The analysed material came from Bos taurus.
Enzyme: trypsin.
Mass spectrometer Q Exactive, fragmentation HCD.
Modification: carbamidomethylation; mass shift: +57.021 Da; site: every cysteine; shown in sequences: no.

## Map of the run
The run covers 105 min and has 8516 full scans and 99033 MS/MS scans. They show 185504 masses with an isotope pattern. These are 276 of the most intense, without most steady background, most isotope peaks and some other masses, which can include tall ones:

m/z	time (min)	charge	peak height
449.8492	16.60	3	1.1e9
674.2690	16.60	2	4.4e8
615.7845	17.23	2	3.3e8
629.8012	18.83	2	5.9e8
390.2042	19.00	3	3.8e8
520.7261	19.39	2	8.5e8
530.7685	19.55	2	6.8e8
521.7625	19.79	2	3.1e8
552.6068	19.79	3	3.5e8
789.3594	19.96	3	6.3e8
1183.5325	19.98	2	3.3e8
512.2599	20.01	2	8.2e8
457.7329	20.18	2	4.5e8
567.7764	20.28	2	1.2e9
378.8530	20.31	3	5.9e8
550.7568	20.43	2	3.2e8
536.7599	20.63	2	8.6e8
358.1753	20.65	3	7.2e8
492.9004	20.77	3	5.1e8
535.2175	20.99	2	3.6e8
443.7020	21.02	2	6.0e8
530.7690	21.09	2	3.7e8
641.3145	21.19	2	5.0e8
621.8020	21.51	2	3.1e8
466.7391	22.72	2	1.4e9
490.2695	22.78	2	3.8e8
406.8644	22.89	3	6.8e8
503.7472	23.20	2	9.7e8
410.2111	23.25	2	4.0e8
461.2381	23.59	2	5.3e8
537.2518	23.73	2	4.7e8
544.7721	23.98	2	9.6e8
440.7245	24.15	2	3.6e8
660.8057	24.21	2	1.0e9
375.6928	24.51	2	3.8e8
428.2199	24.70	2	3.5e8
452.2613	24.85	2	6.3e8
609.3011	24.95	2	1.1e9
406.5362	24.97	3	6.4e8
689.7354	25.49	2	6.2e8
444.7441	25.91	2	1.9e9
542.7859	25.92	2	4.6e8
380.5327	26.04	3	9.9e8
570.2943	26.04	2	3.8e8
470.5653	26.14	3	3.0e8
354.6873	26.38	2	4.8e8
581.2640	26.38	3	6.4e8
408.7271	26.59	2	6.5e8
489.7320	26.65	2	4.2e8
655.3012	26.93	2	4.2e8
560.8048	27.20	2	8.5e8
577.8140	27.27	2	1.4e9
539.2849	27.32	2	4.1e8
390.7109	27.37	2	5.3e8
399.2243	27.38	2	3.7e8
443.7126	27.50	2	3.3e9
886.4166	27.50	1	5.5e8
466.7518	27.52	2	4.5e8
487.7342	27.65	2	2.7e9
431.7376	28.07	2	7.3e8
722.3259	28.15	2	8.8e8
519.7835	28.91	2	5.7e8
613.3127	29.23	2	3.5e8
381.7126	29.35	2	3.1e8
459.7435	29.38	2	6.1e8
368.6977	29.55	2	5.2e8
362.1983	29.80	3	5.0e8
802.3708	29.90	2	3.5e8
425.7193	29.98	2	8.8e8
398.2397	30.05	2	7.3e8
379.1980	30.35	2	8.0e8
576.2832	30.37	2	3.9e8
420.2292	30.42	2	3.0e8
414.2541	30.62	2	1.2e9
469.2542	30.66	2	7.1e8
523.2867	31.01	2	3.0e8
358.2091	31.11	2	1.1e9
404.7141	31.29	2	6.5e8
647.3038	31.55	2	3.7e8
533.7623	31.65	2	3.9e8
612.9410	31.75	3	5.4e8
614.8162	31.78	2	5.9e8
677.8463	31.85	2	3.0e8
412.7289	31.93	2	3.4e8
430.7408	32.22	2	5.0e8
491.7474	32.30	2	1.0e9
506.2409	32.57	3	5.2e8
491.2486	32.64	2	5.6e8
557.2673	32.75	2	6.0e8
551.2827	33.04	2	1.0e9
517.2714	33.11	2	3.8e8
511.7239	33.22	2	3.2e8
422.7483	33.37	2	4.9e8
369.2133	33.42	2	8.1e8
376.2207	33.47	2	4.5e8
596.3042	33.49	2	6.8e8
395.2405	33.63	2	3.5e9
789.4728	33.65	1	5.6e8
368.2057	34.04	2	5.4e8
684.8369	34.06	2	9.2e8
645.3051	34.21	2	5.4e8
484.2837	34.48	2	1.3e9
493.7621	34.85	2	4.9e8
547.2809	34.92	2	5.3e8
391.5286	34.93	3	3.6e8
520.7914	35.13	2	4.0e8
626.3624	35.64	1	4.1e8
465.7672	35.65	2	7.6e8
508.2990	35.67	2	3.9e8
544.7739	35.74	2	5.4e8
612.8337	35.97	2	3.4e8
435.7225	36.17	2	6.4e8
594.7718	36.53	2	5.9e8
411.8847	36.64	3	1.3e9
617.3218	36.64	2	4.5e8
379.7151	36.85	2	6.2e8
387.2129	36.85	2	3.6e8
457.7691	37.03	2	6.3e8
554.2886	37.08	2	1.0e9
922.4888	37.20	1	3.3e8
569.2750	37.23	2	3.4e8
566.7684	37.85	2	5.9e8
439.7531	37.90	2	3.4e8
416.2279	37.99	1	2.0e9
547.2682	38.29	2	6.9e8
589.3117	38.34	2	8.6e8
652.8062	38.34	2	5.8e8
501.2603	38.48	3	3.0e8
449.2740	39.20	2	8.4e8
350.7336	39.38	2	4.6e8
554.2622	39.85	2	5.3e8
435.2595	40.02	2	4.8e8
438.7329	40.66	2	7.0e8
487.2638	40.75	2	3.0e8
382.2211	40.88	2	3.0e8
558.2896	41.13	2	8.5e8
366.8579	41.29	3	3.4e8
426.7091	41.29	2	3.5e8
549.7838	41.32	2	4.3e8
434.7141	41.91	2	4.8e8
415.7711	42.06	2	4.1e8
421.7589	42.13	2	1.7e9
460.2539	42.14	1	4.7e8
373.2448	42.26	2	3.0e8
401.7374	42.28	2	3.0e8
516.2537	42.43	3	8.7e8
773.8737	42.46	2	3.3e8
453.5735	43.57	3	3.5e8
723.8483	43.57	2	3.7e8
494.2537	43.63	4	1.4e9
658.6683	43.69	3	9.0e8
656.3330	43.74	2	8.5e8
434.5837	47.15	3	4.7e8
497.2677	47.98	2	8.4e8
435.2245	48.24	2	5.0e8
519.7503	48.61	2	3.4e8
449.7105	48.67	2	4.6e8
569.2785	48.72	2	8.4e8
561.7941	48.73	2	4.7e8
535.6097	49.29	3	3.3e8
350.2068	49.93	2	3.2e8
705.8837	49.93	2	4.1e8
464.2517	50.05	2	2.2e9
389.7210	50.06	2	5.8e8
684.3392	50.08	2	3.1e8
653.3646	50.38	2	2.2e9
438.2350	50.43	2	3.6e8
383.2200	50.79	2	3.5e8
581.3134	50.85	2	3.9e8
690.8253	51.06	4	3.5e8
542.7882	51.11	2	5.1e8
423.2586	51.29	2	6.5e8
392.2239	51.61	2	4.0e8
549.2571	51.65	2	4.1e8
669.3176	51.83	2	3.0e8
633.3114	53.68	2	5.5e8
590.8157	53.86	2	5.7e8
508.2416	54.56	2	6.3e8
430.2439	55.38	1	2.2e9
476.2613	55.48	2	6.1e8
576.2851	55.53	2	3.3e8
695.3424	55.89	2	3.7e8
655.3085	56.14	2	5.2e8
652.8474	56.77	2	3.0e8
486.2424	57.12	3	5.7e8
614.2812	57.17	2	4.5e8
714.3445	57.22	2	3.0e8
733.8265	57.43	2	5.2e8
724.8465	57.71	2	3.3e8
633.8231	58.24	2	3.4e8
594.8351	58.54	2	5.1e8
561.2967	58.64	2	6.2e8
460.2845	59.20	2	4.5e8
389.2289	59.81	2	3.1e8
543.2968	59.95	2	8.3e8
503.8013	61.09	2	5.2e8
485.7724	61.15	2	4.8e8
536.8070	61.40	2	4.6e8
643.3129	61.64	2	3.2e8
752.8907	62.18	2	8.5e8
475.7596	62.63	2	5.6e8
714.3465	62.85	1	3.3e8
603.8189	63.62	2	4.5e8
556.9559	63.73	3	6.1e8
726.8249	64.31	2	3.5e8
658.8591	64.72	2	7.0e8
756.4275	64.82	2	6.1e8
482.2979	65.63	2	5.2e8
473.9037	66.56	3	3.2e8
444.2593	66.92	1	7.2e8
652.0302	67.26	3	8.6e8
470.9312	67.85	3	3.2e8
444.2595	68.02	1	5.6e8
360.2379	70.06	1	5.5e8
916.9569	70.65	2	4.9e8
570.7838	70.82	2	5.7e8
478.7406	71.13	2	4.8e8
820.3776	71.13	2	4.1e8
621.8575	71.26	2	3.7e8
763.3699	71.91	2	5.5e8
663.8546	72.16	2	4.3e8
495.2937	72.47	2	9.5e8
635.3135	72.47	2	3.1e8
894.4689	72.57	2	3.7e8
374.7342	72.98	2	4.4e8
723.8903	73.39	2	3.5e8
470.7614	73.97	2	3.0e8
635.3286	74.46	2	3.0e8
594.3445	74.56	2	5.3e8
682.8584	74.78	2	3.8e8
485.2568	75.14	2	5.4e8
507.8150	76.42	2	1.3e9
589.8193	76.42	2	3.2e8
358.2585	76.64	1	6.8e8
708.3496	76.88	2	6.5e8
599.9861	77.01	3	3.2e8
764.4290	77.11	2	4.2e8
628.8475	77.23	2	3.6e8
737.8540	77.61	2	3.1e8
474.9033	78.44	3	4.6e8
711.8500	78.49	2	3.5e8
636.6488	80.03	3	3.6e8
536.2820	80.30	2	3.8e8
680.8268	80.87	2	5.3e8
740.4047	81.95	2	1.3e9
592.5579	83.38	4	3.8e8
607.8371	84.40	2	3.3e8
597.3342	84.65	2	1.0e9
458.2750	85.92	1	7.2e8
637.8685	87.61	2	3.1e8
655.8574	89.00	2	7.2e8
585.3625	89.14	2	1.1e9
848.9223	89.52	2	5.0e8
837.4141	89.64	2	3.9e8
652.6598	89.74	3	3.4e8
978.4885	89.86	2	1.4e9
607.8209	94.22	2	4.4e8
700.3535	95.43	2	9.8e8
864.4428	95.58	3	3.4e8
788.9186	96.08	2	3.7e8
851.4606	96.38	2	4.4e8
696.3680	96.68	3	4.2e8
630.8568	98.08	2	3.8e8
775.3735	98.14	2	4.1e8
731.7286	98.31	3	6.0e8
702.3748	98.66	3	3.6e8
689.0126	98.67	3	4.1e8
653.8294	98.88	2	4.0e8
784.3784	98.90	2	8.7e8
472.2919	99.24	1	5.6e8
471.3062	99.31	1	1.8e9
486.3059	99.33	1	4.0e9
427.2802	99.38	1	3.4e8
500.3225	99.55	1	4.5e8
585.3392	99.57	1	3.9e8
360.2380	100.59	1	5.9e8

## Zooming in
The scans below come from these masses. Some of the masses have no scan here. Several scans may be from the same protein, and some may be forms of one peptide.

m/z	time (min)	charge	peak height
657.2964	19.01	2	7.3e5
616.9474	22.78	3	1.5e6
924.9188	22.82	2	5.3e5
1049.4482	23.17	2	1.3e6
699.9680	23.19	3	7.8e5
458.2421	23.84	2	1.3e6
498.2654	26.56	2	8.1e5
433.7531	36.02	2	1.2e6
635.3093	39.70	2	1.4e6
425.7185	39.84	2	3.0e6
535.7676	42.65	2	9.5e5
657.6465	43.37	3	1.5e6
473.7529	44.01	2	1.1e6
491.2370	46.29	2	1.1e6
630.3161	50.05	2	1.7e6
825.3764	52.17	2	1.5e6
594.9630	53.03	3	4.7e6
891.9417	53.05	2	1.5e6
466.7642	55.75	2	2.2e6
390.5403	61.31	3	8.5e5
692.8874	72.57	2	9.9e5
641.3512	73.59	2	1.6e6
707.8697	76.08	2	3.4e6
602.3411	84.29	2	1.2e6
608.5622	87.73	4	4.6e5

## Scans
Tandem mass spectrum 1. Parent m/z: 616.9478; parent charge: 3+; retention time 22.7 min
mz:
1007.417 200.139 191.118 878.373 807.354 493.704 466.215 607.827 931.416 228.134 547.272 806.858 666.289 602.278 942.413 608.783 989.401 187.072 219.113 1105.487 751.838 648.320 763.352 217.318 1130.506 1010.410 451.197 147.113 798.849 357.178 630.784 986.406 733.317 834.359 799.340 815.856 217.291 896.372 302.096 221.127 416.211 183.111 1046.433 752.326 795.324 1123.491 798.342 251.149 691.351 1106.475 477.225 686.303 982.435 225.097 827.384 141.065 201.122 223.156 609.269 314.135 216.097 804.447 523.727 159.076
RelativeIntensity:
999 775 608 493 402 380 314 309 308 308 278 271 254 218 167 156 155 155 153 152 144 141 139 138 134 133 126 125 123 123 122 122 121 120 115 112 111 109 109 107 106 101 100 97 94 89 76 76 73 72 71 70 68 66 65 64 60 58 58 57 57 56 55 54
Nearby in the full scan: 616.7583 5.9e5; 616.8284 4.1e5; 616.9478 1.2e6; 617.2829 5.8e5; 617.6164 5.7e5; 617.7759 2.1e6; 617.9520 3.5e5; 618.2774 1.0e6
What it could be:
1) AFQNQHLNTESQSGCK	99%
Source protein: Putative E3 ubiquitin-protein ligase UBR7 (UBR7, A3KMX6)
Annotation: {"147.113": "y1", "191.118": "a2", "219.113": "b2", "451.197": "y4", "477.225": "b8++", "630.784": "y11++", "666.289": "y6", "686.303": "y12-NH3++", "751.838": "y13++", "763.352": "b14-NH3++", "795.324": "y7", "806.858": "y14-H2O++", "807.354": "y14-NH3++", "815.856": "y14++", "878.373": "y8-H2O", "896.372": "y8", "1010.410": "y9", "1105.487": "y10-H2O", "1106.475": "y10-NH3", "1123.491": "y10"}
Probable co-eluting peptide: ADDPTMGEGPDK (2+, m/z 616.76): b2 187.072, b3 302.096, y4 416.211, y6 602.278, y7 733.317, y8 834.359, y9 931.416

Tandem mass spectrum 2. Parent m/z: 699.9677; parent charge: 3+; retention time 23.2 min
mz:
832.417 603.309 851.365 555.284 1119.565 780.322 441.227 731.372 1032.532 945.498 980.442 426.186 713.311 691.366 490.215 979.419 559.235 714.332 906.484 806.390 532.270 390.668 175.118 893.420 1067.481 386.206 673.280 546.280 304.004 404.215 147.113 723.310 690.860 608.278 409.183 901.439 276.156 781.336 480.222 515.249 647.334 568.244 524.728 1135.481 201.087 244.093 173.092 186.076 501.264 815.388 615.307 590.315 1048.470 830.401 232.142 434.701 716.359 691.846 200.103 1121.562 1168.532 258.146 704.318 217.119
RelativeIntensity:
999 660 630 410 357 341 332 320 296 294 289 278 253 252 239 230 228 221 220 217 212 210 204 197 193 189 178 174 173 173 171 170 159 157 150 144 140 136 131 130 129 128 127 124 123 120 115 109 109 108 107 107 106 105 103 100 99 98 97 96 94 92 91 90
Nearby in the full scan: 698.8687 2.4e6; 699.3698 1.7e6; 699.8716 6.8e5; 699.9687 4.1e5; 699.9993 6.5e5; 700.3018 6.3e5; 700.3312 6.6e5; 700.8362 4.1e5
What it could be:
1) AEQTNEPCTSSSSESDLQK	99%
Source protein: Putative E3 ubiquitin-protein ligase UBR7 (UBR7, A3KMX6)
Annotation: {"147.113": "y1", "173.092": "a2", "201.087": "b2", "258.146": "y2-NH3", "590.315": "y5", "673.280": "b6", "713.311": "y13++", "806.390": "y7", "893.420": "y8", "1067.481": "y10", "1168.532": "y11"}
Probable co-eluting peptide: AAHEAQDGAQSSLTQAQQEK (3+, m/z 700.00): y2 276.156, y3 404.215, b4 409.183, b5 480.222, y4 532.270, y5 603.309, b6 608.278, b7 723.310, y6 731.372, b8 780.322, y7 832.417, b9 851.365, y8 945.498, b10 979.419, y9 1032.532, y10 1119.565

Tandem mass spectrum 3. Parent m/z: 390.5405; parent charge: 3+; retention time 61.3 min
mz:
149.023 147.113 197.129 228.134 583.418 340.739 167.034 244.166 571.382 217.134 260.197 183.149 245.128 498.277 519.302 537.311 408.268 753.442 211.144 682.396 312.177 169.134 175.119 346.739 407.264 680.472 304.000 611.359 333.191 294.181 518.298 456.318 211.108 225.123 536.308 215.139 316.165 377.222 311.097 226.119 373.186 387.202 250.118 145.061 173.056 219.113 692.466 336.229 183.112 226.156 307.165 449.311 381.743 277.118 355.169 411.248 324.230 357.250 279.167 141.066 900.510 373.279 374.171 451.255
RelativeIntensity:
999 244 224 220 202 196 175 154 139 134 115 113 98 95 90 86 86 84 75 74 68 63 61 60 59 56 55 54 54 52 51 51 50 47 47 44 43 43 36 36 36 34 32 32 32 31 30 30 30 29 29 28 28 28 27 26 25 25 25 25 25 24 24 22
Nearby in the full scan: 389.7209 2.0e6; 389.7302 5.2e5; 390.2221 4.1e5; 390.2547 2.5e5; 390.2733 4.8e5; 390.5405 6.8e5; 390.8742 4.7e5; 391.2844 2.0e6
What it could be:
1) GDPFAALSVHR	90%
Source protein: N-terminal kinase-like protein (SCYL1, F1MVK2)
Annotation: {"145.061": "a2", "173.056": "b2", "175.119": "y1", "312.177": "y2", "333.191": "y6-NH3++", "377.222": "y7++", "411.248": "y3", "498.277": "y4", "611.359": "y5", "682.396": "y6", "753.442": "y7", "900.510": "y8"}
Probable co-eluting peptide: VPPLILK (2+, m/z 390.27): y1 147.113, b2 197.129, y2 260.197, b3 294.181, y3 373.279, b4 407.264, y5 583.418, y6 680.472

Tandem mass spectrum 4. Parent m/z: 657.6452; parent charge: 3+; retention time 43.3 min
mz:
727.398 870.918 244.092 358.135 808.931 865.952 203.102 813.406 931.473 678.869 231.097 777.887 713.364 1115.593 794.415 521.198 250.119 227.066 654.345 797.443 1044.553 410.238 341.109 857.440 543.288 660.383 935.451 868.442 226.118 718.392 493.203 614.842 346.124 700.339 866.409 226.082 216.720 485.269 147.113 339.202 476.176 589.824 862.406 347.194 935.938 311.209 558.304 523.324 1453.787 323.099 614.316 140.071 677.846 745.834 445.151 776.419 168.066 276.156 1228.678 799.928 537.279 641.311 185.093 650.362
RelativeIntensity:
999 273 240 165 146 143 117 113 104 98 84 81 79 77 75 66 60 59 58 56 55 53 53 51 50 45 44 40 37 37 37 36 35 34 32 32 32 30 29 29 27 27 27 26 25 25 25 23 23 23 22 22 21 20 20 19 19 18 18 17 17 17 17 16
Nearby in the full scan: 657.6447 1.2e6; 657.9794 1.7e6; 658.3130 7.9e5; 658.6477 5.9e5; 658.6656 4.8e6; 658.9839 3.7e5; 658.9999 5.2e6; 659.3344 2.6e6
What it could be:
1) TEDAEAQREQLYFQSR	99%
Source protein: UPF0449 protein C19orf25 homolog (Q1LZF3)
Annotation: {"203.102": "a2", "231.097": "b2", "346.124": "b3", "537.279": "y4", "677.846": "y10++", "700.339": "y5", "713.364": "y11++", "777.887": "y12++", "813.406": "y13++", "862.406": "y14-NH3++", "870.918": "y14++"}

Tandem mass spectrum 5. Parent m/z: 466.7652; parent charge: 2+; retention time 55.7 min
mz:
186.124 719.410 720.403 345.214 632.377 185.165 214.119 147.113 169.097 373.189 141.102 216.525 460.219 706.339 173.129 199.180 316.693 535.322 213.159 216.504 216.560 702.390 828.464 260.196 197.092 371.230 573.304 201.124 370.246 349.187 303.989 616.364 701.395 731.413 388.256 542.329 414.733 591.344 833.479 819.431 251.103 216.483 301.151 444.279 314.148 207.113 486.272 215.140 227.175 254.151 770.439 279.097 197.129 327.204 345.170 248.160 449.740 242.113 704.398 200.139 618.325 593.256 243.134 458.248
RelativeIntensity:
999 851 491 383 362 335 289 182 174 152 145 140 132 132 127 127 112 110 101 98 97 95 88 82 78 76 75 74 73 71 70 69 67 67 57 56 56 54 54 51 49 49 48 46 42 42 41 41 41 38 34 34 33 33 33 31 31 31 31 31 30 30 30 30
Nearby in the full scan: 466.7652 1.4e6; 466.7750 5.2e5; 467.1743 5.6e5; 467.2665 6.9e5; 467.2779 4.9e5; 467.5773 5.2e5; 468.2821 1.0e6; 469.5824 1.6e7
What it could be:
1) NVSPFQLK	99%
Source protein: SWI/SNF related, matrix associated, actin dependent regulator of chromatin, subfamily a, member 1 (SMARCA1, A0AAA9T5D6)
Annotation: {"147.113": "y1", "186.124": "a2", "197.092": "b2-NH3", "214.119": "b2", "260.196": "y2", "301.151": "b3", "316.693": "y5++", "370.246": "y3-H2O", "371.230": "y3-NH3", "373.189": "internal-PFQ", "388.256": "y3", "458.248": "p-NH3++", "460.219": "internal-SPFQ", "486.272": "internal-PFQL", "535.322": "y4", "632.377": "y5", "701.395": "y6-H2O", "702.390": "y6-NH3", "719.410": "y6"}

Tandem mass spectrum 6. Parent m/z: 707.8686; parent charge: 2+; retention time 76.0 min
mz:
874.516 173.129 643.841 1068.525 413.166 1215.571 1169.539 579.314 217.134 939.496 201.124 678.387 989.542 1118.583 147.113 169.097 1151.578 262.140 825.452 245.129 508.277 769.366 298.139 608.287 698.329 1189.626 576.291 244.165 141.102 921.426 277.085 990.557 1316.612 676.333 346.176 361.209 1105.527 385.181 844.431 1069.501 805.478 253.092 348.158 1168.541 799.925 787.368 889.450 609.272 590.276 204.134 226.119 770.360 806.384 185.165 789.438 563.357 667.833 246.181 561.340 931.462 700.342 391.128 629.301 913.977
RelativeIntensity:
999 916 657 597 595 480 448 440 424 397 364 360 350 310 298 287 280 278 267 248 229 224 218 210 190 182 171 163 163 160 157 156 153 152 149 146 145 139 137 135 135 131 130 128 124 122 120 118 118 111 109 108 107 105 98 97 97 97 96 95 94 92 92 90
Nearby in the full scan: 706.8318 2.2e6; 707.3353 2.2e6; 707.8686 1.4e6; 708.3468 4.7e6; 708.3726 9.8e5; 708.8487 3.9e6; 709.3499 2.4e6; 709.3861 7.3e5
What it could be:
1) GAPAEDPVFTALAR	90%
Source protein: UPF0449 protein C19orf25 homolog (Q1LZF3)
Annotation: {"226.119": "b3", "298.139": "internal-PAE", "413.166": "internal-PAED", "643.841": "y12++", "874.516": "y8", "989.542": "y9", "1118.583": "y10", "1151.578": "b12-H2O", "1189.626": "y11"}
Probable co-eluting peptide: TVM[Oxidation]ENFVAFVDK (2+, m/z 708.35): y1 147.113, b2 201.124, y2 262.140, b3 348.158, y3 361.209, y4 508.277, y5 579.314, y6 678.387, y7 825.452, y8 939.496, y10 1215.571

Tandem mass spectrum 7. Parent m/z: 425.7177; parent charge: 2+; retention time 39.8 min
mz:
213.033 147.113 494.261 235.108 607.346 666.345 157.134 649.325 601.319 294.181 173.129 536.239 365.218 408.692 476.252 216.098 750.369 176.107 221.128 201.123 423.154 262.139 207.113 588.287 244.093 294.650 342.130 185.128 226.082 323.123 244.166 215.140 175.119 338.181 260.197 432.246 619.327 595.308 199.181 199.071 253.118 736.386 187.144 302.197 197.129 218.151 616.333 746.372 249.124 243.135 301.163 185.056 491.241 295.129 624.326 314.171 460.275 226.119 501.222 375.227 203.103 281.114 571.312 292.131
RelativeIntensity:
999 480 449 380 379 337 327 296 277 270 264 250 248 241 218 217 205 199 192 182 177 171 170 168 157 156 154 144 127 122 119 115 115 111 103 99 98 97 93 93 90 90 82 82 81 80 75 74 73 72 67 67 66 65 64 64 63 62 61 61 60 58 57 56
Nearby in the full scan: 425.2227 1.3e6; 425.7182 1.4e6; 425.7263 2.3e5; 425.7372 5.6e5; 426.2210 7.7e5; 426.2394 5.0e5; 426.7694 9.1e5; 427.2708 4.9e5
What it could be:
1) NELEAFK	99%
Source protein: Hsp90 co-chaperone Cdc37-like 1 (CDC37L1, A6H754)
Annotation: {"147.113": "y1", "216.098": "a2", "226.082": "b2-H2O", "244.093": "b2", "294.181": "y2", "314.171": "internal-LEA", "365.218": "y3", "476.252": "y4-H2O", "494.261": "y4", "607.346": "y5", "736.386": "y6"}

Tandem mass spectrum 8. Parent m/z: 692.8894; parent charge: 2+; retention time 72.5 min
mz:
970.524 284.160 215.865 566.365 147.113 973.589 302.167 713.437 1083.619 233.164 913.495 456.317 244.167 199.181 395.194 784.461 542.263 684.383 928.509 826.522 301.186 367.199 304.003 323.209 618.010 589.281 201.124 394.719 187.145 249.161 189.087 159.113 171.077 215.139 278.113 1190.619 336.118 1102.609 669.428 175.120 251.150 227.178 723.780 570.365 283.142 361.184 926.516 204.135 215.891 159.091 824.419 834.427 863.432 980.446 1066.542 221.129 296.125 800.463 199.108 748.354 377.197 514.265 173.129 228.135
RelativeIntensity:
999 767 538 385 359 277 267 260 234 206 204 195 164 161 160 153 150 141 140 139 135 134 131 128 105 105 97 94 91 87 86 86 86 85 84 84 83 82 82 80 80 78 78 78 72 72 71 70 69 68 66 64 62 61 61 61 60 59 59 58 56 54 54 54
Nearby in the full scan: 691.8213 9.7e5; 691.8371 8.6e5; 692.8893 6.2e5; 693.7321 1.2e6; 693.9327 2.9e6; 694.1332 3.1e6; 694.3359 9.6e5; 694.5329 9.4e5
What it could be:
1) STLIGEDVNPLVK	99%
Source protein: MutS homolog 3 (MSH3, A0A3Q1NHH2)
Annotation: {"147.113": "y1", "171.077": "b2-H2O", "189.087": "b2", "284.160": "b3-H2O", "302.167": "b3", "456.317": "y4", "570.365": "y5", "669.428": "y6", "684.383": "p-NH3++", "784.461": "y7", "913.495": "y8", "970.524": "y9", "1083.619": "y10"}

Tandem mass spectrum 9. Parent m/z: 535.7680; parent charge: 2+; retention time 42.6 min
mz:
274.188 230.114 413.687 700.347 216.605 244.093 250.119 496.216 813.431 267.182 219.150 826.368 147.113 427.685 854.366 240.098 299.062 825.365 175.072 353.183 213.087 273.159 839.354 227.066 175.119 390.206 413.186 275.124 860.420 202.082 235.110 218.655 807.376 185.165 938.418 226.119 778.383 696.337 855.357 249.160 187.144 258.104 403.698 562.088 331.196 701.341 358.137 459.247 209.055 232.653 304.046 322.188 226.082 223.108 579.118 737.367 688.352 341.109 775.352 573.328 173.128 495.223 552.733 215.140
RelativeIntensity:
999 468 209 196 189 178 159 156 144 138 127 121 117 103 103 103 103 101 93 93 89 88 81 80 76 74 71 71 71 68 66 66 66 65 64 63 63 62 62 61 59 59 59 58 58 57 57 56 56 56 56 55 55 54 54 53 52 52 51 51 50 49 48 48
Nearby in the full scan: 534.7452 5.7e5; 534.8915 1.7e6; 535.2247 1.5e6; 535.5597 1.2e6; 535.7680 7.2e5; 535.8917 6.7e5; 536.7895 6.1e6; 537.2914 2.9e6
What it could be:
1) EQLYFQSR	55%
Source protein: UPF0449 protein C19orf25 homolog (Q1LZF3), if the peptide is right
Annotation: {"175.119": "y1", "230.114": "a2", "240.098": "b2-H2O", "258.104": "b2", "353.183": "b3-H2O", "390.206": "y3", "700.347": "y5", "813.431": "y6"}

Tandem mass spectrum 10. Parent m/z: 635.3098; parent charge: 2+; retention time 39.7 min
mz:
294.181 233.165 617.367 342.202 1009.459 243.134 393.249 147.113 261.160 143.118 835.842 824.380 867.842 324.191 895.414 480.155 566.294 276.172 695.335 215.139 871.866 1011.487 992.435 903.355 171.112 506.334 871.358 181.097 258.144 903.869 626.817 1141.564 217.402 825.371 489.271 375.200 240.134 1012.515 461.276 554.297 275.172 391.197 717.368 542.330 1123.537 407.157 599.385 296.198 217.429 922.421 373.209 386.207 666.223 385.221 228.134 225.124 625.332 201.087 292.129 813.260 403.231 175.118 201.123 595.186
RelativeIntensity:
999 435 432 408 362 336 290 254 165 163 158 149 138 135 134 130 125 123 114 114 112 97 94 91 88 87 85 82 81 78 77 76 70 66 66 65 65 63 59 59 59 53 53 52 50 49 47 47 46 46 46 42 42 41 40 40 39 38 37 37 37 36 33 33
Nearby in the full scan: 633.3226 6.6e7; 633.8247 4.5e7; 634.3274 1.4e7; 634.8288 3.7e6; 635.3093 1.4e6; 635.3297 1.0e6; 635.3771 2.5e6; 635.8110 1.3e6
What it could be:
1) FLNAEEYQQK	99%
Source protein: N-terminal kinase-like protein (SCYL1, F1MVK2)
Annotation: {"147.113": "y1", "233.165": "a2", "258.144": "y2-NH3", "261.160": "b2", "275.172": "y2", "375.200": "b3", "385.221": "y3-H2O", "386.207": "y3-NH3", "403.231": "y3", "566.294": "y4", "695.335": "y5", "824.380": "y6", "895.414": "y7", "992.435": "y8-NH3", "1009.459": "y8"}

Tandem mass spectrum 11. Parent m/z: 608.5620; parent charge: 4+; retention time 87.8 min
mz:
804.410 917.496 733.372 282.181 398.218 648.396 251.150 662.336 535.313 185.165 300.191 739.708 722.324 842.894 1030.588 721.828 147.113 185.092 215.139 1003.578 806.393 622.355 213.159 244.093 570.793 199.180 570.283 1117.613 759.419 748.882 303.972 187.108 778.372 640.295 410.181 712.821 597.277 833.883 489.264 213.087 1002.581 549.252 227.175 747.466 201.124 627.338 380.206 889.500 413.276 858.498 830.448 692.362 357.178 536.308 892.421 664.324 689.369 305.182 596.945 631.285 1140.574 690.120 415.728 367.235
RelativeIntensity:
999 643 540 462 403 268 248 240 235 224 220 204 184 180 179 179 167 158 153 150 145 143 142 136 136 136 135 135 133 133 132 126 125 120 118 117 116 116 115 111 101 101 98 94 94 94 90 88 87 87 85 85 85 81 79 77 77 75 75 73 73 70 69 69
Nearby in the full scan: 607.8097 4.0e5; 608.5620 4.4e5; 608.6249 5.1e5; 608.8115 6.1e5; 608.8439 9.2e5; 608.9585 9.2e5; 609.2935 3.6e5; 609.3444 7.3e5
What it could be:
1) EIHQDWANREYIEVITSSIK	90%
Source protein: Protein BRICK1 (BRK1, A8YXX8)
Annotation: {"147.113": "y1", "215.139": "a2", "535.313": "y5", "631.285": "b10-H2O++", "640.295": "b10++", "648.396": "y6", "712.821": "b11-H2O++", "721.828": "b11++", "722.324": "b11++ isotope", "747.466": "y7", "778.372": "b12++", "833.883": "b13-H2O++", "842.894": "b13++", "858.498": "y8-H2O", "892.421": "b14++"}
Probable co-eluting peptide: VSILAAIDEASK (2+, m/z 608.84): b2 187.108, b3 300.191, y3 305.182, b4 413.276, y5 549.252, y6 662.336, y7 733.372, y8 804.410, y9 917.496, y10 1030.588, y11 1117.613

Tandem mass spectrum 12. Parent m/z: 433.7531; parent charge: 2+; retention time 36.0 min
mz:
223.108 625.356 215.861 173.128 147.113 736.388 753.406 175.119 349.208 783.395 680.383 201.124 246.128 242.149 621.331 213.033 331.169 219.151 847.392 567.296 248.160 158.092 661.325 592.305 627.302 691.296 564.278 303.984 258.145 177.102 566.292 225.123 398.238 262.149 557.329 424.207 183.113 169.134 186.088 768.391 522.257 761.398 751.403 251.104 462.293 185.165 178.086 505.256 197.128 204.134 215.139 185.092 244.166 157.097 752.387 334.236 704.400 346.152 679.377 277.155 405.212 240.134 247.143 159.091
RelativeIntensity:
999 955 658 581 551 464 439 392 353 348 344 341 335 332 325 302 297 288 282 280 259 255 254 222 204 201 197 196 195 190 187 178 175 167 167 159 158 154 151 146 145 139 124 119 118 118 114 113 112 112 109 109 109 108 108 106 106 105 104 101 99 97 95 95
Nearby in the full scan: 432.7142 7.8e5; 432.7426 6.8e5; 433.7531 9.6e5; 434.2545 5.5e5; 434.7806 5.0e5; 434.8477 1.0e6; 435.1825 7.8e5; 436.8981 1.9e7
What it could be:
1) LQYLTTK	99%
Source protein: tRNA-dihydrouridine(47) synthase [NAD(P)(+)] (DUS3L, A0AAA9SYG1)
Annotation: {"147.113": "y1", "225.123": "b2-NH3", "242.149": "b2", "248.160": "y2", "349.208": "y3", "405.212": "b3", "462.293": "y4", "625.356": "y5", "736.388": "y6-NH3", "753.406": "y6"}

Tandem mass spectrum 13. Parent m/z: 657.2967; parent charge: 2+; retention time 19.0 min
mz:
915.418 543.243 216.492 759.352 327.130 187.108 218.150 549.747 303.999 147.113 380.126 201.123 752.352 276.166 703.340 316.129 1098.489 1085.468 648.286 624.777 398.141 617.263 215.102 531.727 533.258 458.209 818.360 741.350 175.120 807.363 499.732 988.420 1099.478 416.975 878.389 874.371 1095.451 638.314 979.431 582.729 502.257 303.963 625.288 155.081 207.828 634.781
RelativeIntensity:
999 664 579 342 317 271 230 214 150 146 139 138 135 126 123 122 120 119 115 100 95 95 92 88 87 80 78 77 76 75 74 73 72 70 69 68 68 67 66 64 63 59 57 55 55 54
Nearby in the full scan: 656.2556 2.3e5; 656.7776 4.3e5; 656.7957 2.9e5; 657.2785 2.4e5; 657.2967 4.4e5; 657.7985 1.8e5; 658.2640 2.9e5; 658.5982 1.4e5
What it could be:
1) VEPGGDPEPDSSK	99%
Source protein: Rho GTPase activating protein 31 (ARHGAP31, A0A3Q1MUB3)
Annotation: {"147.113": "y1", "201.123": "a2", "327.130": "internal-PGGD", "533.258": "y5", "543.243": "y11++", "648.286": "p-H2O++", "741.350": "y7-H2O", "759.352": "y7", "874.371": "y8", "878.389": "b9", "988.420": "y10", "1085.468": "y11"}
Probable co-eluting peptide: YSM[Oxidation]PDNSPETR (2+, m/z 656.78): y1 175.120, y2 276.166, b3 398.141, y6 703.340, y7 818.360, y8 915.418

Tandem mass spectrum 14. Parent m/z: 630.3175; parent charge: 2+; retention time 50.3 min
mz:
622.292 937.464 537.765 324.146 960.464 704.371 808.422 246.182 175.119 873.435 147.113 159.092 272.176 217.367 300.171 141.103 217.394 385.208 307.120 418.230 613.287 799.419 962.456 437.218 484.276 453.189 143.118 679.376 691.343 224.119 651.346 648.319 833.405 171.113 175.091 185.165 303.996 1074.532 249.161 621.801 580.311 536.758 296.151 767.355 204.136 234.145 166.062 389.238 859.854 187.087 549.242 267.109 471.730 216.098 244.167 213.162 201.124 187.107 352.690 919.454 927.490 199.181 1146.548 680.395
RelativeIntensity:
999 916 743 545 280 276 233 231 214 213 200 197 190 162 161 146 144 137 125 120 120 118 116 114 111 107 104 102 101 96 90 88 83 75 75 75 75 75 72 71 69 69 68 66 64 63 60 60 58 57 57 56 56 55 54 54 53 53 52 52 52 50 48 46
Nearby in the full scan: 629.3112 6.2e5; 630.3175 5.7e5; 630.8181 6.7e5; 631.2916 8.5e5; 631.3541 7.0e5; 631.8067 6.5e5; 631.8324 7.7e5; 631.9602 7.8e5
What it could be:
1) LWSPQVTEDGK	99%
Source protein: PDZ and LIM domain protein 3 (PDLIM3, Q3SYZ8)
Annotation: {"147.113": "y1", "159.092": "immonium W", "187.107": "y2-NH3", "204.136": "y2", "272.176": "a2", "300.171": "b2", "437.218": "y8++", "471.730": "y9-H2O++", "549.242": "y5", "621.801": "p-NH3++", "648.319": "y6", "873.435": "y8", "960.464": "y9", "1146.548": "y10"}

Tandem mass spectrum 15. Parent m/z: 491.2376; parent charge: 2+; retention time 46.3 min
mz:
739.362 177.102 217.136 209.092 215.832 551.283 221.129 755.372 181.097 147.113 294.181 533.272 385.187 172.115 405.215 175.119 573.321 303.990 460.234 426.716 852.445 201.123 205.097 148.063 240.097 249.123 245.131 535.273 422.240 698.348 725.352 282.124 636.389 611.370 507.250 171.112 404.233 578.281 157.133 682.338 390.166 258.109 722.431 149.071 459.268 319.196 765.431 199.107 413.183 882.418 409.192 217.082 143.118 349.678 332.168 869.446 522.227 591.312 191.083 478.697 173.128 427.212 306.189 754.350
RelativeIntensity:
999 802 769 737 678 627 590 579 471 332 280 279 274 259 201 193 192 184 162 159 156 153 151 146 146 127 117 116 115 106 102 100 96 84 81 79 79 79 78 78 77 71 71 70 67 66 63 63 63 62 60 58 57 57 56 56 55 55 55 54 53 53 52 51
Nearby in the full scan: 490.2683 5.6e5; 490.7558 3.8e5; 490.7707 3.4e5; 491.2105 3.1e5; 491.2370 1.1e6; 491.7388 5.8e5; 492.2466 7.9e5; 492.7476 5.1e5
What it could be:
1) EPGFEQFK	99%
Source protein: Phosphatidylinositol glycan anchor biosynthesis class G (PIGG, A0AAF6DLK5)
Annotation: {"147.113": "y1", "199.107": "a2", "209.092": "b2-H2O", "294.181": "y2", "349.678": "y5++", "405.215": "y3-NH3", "413.183": "b4-H2O", "422.240": "y3", "426.716": "y7++", "533.272": "y4-H2O", "551.283": "y4", "698.348": "y5", "755.372": "y6"}

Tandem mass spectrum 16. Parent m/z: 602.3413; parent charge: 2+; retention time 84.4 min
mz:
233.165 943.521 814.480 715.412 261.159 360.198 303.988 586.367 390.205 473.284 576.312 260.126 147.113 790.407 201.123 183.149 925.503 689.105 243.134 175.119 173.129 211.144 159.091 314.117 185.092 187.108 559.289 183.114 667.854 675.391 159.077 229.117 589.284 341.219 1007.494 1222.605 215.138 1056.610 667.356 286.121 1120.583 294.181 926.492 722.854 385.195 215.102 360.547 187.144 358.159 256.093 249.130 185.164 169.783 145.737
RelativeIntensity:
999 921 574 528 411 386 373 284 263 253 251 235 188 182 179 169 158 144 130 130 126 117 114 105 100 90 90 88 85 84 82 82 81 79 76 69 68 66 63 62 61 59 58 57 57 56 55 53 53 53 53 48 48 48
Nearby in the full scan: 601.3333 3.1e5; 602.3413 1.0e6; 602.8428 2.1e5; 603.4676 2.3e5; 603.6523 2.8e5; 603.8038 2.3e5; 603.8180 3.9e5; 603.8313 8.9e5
What it could be:
1) FLEVELLGQR	99%
Source protein: SWI/SNF related, matrix associated, actin dependent regulator of chromatin, subfamily a, member 1 (SMARCA1, A0AAA9T5D6)
Annotation: {"175.119": "y1", "201.123": "internal-EV-CO", "215.138": "internal-LE-CO", "229.117": "internal-EV", "233.165": "a2", "243.134": "internal-LE", "261.159": "b2", "358.159": "internal-EVE", "360.198": "y3", "390.205": "b3", "473.284": "y4", "586.367": "y5", "715.412": "y6", "814.480": "y7", "925.503": "y8-H2O", "926.492": "y8-NH3", "943.521": "y8", "1056.610": "y9"}

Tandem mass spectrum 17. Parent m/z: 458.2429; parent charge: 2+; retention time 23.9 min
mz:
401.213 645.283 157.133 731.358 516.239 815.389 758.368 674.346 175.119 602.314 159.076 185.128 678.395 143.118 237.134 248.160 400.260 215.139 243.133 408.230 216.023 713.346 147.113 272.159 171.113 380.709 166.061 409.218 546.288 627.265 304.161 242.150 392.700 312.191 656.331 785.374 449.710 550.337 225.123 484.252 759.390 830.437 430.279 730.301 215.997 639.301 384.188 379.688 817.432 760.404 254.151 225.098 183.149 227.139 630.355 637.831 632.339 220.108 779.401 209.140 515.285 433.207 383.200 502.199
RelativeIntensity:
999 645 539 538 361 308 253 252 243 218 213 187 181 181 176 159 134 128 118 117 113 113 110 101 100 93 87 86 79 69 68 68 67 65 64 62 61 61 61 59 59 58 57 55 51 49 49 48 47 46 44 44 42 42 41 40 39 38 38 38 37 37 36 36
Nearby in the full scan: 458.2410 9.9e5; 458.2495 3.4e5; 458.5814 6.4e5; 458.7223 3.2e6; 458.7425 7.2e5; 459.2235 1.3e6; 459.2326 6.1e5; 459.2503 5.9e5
What it could be:
1) ALESDGPVK	99%
Source protein: MutS homolog 3 (MSH3, A0A3Q1NHH2)
Annotation: {"147.113": "y1", "157.133": "a2", "185.128": "b2", "254.151": "internal-GPV", "400.260": "y4", "515.285": "y5", "516.239": "b5", "602.314": "y6", "713.346": "y7-H2O", "731.358": "y7"}

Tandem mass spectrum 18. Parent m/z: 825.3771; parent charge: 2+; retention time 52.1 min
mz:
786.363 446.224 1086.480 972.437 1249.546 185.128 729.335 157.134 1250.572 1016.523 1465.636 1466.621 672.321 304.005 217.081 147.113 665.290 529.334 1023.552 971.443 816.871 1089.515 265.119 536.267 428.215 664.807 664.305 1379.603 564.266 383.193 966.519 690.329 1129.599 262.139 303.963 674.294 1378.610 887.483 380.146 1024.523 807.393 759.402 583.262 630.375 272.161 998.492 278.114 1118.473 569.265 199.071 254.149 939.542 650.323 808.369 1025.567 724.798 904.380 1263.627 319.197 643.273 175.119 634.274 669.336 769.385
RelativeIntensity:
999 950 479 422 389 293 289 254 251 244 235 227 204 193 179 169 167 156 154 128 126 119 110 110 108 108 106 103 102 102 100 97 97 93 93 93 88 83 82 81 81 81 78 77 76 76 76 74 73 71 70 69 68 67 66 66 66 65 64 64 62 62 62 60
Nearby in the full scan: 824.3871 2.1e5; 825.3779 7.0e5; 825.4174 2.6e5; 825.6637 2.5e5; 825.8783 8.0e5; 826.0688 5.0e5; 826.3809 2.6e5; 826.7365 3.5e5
What it could be:
1) LASEYNWGGPEPSDK	99%
Source protein: N-terminal kinase-like protein (SCYL1, F1MVK2)
Annotation: {"147.113": "y1", "157.134": "a2", "185.128": "b2", "199.071": "internal-SE-H2O", "217.081": "internal-SE", "254.149": "b3-H2O", "262.139": "y2", "272.161": "b3", "278.114": "internal-YN", "380.146": "internal-SEY", "383.193": "b4-H2O", "428.215": "y4-H2O", "446.224": "y4", "536.267": "a5", "564.266": "b5", "672.321": "y6", "724.798": "y13-NH3++", "729.335": "y7", "786.363": "y8", "816.871": "p-NH3++", "904.380": "b8-NH3", "972.437": "y9", "1086.480": "y10", "1249.546": "y11", "1378.610": "y12", "1379.603": "y12 isotope", "1465.636": "y13"}

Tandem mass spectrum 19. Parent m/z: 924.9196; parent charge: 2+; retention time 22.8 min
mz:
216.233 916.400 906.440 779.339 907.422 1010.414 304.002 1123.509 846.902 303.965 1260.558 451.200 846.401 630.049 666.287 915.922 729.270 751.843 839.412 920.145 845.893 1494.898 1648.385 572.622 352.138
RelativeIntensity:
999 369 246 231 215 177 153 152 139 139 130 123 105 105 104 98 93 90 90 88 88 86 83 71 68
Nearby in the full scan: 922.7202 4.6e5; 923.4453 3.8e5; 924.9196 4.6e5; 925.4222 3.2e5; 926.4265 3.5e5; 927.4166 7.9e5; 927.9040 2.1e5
The same neutral mass as scan 1, in a different charge state and at about the same time. Shared peaks include scan 1's y4, y6, y9, y10 and y13++.
What it could be:
1) AFQNQHLNTESQSGCK	90%
Source protein: Putative E3 ubiquitin-protein ligase UBR7 (UBR7, A3KMX6)
Annotation: {"451.200": "y4", "666.287": "y6", "751.843": "y13++", "839.412": "b7", "915.922": "p-H2O++", "916.400": "p-NH3++", "1010.414": "y9", "1123.509": "y10", "1260.558": "y11"}

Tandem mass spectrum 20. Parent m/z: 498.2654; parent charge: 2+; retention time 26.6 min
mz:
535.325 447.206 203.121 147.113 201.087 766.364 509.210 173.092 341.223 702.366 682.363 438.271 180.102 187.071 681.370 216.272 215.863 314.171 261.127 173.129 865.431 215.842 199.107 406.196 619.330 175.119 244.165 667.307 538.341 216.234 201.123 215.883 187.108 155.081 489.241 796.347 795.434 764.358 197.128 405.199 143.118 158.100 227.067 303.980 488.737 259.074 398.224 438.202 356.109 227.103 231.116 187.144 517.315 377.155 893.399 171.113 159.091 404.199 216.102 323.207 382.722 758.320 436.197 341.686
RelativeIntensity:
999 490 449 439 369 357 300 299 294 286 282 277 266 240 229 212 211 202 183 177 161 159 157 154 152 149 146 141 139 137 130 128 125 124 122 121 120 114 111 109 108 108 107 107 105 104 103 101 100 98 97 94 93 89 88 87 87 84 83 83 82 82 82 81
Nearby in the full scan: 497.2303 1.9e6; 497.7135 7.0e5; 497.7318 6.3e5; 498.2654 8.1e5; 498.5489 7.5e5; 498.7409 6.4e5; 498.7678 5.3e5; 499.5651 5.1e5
What it could be:
1) AEIM[Oxidation]PPPPK	99%
Source protein: Lipoamide acyltransferase component of branched-chain alpha-keto acid dehydrogenase complex, mitochondrial (DBT, P11181)
Annotation: {"147.113": "y1", "173.092": "a2", "201.087": "b2", "244.165": "y2", "314.171": "b3", "323.207": "y3-H2O", "341.223": "y3", "341.686": "y6++", "398.224": "y7++", "438.271": "y4", "535.325": "y5", "682.363": "y6"}

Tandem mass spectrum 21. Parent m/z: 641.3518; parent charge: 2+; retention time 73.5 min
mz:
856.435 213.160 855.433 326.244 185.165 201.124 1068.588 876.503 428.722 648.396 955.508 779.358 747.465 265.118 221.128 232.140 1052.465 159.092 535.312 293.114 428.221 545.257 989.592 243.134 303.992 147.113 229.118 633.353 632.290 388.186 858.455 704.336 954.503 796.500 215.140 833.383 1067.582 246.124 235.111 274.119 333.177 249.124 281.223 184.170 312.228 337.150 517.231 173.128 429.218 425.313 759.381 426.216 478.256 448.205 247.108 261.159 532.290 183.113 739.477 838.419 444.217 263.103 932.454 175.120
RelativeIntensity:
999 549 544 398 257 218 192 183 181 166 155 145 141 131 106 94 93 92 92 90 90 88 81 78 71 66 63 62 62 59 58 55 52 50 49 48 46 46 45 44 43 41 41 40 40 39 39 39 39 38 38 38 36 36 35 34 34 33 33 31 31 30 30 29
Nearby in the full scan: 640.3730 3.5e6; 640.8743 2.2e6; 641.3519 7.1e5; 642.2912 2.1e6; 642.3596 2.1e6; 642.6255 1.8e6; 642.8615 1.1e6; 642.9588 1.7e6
Compared with scan 11, this peptide measures about 1149.53 Da lighter. Recurring here: scan 11's y1, y5, y6 and y7.
What it could be:
1) EYIEVITSSIK	99%
Source protein: Protein BRICK1 (BRK1, A8YXX8)
Annotation: {"147.113": "y1", "265.118": "a2", "293.114": "b2", "388.186": "b3-H2O", "517.231": "b4-H2O", "535.312": "y5", "648.396": "y6", "747.465": "y7", "876.503": "y8", "989.592": "y9"}
Probable co-eluting peptide: IVIVPSLNPDGR (2+, m/z 640.37): y1 175.120, b2 213.160, y2 232.140, b3 326.244, b4 425.313, y8 855.433, y9 954.503, y10 1067.582

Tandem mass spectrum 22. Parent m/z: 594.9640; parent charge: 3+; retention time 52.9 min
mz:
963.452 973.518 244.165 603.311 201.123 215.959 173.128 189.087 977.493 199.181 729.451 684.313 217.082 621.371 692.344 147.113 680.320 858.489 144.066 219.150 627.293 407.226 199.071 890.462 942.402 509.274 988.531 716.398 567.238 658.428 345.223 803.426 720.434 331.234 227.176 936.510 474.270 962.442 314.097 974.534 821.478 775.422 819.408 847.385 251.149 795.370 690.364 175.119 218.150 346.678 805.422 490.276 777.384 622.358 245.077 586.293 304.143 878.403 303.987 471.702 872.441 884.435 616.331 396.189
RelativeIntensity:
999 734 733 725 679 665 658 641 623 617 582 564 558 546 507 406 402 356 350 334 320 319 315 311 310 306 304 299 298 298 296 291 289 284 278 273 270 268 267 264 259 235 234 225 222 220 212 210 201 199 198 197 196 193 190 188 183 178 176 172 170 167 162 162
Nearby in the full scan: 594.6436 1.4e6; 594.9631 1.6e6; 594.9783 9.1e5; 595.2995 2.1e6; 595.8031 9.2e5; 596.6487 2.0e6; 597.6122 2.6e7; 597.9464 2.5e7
What it could be:
1) M[Oxidation]RPPEGYDTVTLYPK	99%
Source protein: PDZ and LIM domain protein 3 (PDLIM3, Q3SYZ8)
Annotation: {"147.113": "y1", "244.165": "y2", "304.143": "b2", "407.226": "y3", "621.371": "y5", "627.293": "b5", "680.320": "b12-NH3++", "684.313": "b6", "720.434": "y6", "821.478": "y7", "847.385": "b7", "936.510": "y8"}
Probable co-eluting peptide: LHNQQALSSSIEEGLR (3+, m/z 594.64): y1 175.119, b2 251.149, y3 345.223, y4 474.270, y5 603.311, b6 692.344, y6 716.398, y7 803.426, y8 890.462, y9 977.493

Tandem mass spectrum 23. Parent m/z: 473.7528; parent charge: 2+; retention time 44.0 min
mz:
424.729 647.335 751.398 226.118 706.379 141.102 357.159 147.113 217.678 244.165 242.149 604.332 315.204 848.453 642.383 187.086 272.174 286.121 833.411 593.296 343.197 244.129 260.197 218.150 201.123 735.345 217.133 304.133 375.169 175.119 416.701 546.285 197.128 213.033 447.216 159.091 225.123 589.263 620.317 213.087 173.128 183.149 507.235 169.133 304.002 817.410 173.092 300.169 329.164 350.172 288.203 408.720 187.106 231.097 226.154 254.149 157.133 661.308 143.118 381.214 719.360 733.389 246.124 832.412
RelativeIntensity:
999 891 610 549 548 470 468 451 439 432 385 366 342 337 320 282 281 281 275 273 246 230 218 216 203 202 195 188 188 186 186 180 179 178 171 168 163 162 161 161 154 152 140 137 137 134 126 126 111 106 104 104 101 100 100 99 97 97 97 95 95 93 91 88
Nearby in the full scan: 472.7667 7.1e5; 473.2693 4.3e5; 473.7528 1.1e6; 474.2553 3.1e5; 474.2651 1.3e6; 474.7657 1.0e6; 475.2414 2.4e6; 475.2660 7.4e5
What it could be:
1) LWTVNDAK	99%
Source protein: MutS homolog 3 (MSH3, A0A3Q1NHH2)
Annotation: {"147.113": "y1", "159.091": "immonium W", "201.123": "y2-NH3", "218.150": "y2", "272.174": "a2", "300.169": "b2", "447.216": "y4", "546.285": "y5", "647.335": "y6", "833.411": "y7"}

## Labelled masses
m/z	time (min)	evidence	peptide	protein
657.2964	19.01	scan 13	VEPGGDPEPDSSK	ARHGAP31
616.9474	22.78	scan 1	AFQNQHLNTESQSGCK	UBR7
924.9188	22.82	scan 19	AFQNQHLNTESQSGCK	UBR7
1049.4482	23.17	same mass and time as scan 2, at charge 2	AEQTNEPCTSSSSESDLQK	UBR7
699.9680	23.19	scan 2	AEQTNEPCTSSSSESDLQK	UBR7
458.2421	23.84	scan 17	ALESDGPVK	MSH3
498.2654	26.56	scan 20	AEIM[Oxidation]PPPPK	DBT
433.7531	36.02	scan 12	LQYLTTK	DUS3L
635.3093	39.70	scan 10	FLNAEEYQQK	SCYL1
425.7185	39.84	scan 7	NELEAFK	CDC37L1
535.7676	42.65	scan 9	EQLYFQSR (uncertain)	UPF0449 protein C19orf25 homolog (Q1LZF3), if the peptide is right
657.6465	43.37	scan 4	TEDAEAQREQLYFQSR	UPF0449 protein C19orf25 homolog (Q1LZF3)
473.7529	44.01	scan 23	LWTVNDAK	MSH3
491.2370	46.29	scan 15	EPGFEQFK	PIGG
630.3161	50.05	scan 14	LWSPQVTEDGK	PDLIM3
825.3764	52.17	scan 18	LASEYNWGGPEPSDK	SCYL1
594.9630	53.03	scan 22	M[Oxidation]RPPEGYDTVTLYPK	PDLIM3
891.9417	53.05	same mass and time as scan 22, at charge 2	M[Oxidation]RPPEGYDTVTLYPK	PDLIM3
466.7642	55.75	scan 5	NVSPFQLK	SMARCA1
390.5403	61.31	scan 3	GDPFAALSVHR	SCYL1
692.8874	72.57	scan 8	STLIGEDVNPLVK	MSH3
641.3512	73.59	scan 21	EYIEVITSSIK	BRK1
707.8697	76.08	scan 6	GAPAEDPVFTALAR	UPF0449 protein C19orf25 homolog (Q1LZF3)
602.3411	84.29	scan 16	FLEVELLGQR	SMARCA1
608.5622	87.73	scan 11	EIHQDWANREYIEVITSSIK	BRK1

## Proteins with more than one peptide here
- Scans 1, 2 and 19: 2 peptides of Putative E3 ubiquitin-protein ligase UBR7 (UBR7, A3KMX6). These scans cover residues 253-287 of its 425 residues.
- Scans 3, 10 and 18: 3 peptides of N-terminal kinase-like protein (SCYL1, F1MVK2). These scans cover residues 340-349 and 718-743 of its 807 residues.
- Scans 4 and 6: 2 peptides of UPF0449 protein C19orf25 homolog (Q1LZF3). These scans cover residues 29-42 and 52-67 of its 118 residues. Scan 9 may belong here too.
- Scans 5 and 16: 2 peptides of SWI/SNF related, matrix associated, actin dependent regulator of chromatin, subfamily a, member 1 (SMARCA1, A0AAA9T5D6). These scans cover residues 116-123 and 601-610 of its 1126 residues.
- Scans 8, 17 and 23: 3 peptides of MutS homolog 3 (MSH3, A0A3Q1NHH2). These scans cover residues 79-87, 323-335 and 1096-1103 of its 1118 residues.
- Scans 11 and 21: 2 peptides of Protein BRICK1 (BRK1, A8YXX8). These scans cover residues 11-30 of its 75 residues.
- Scans 14 and 22: 2 peptides of PDZ and LIM domain protein 3 (PDLIM3, Q3SYZ8). These scans cover residues 87-97 and 301-315 of its 316 residues.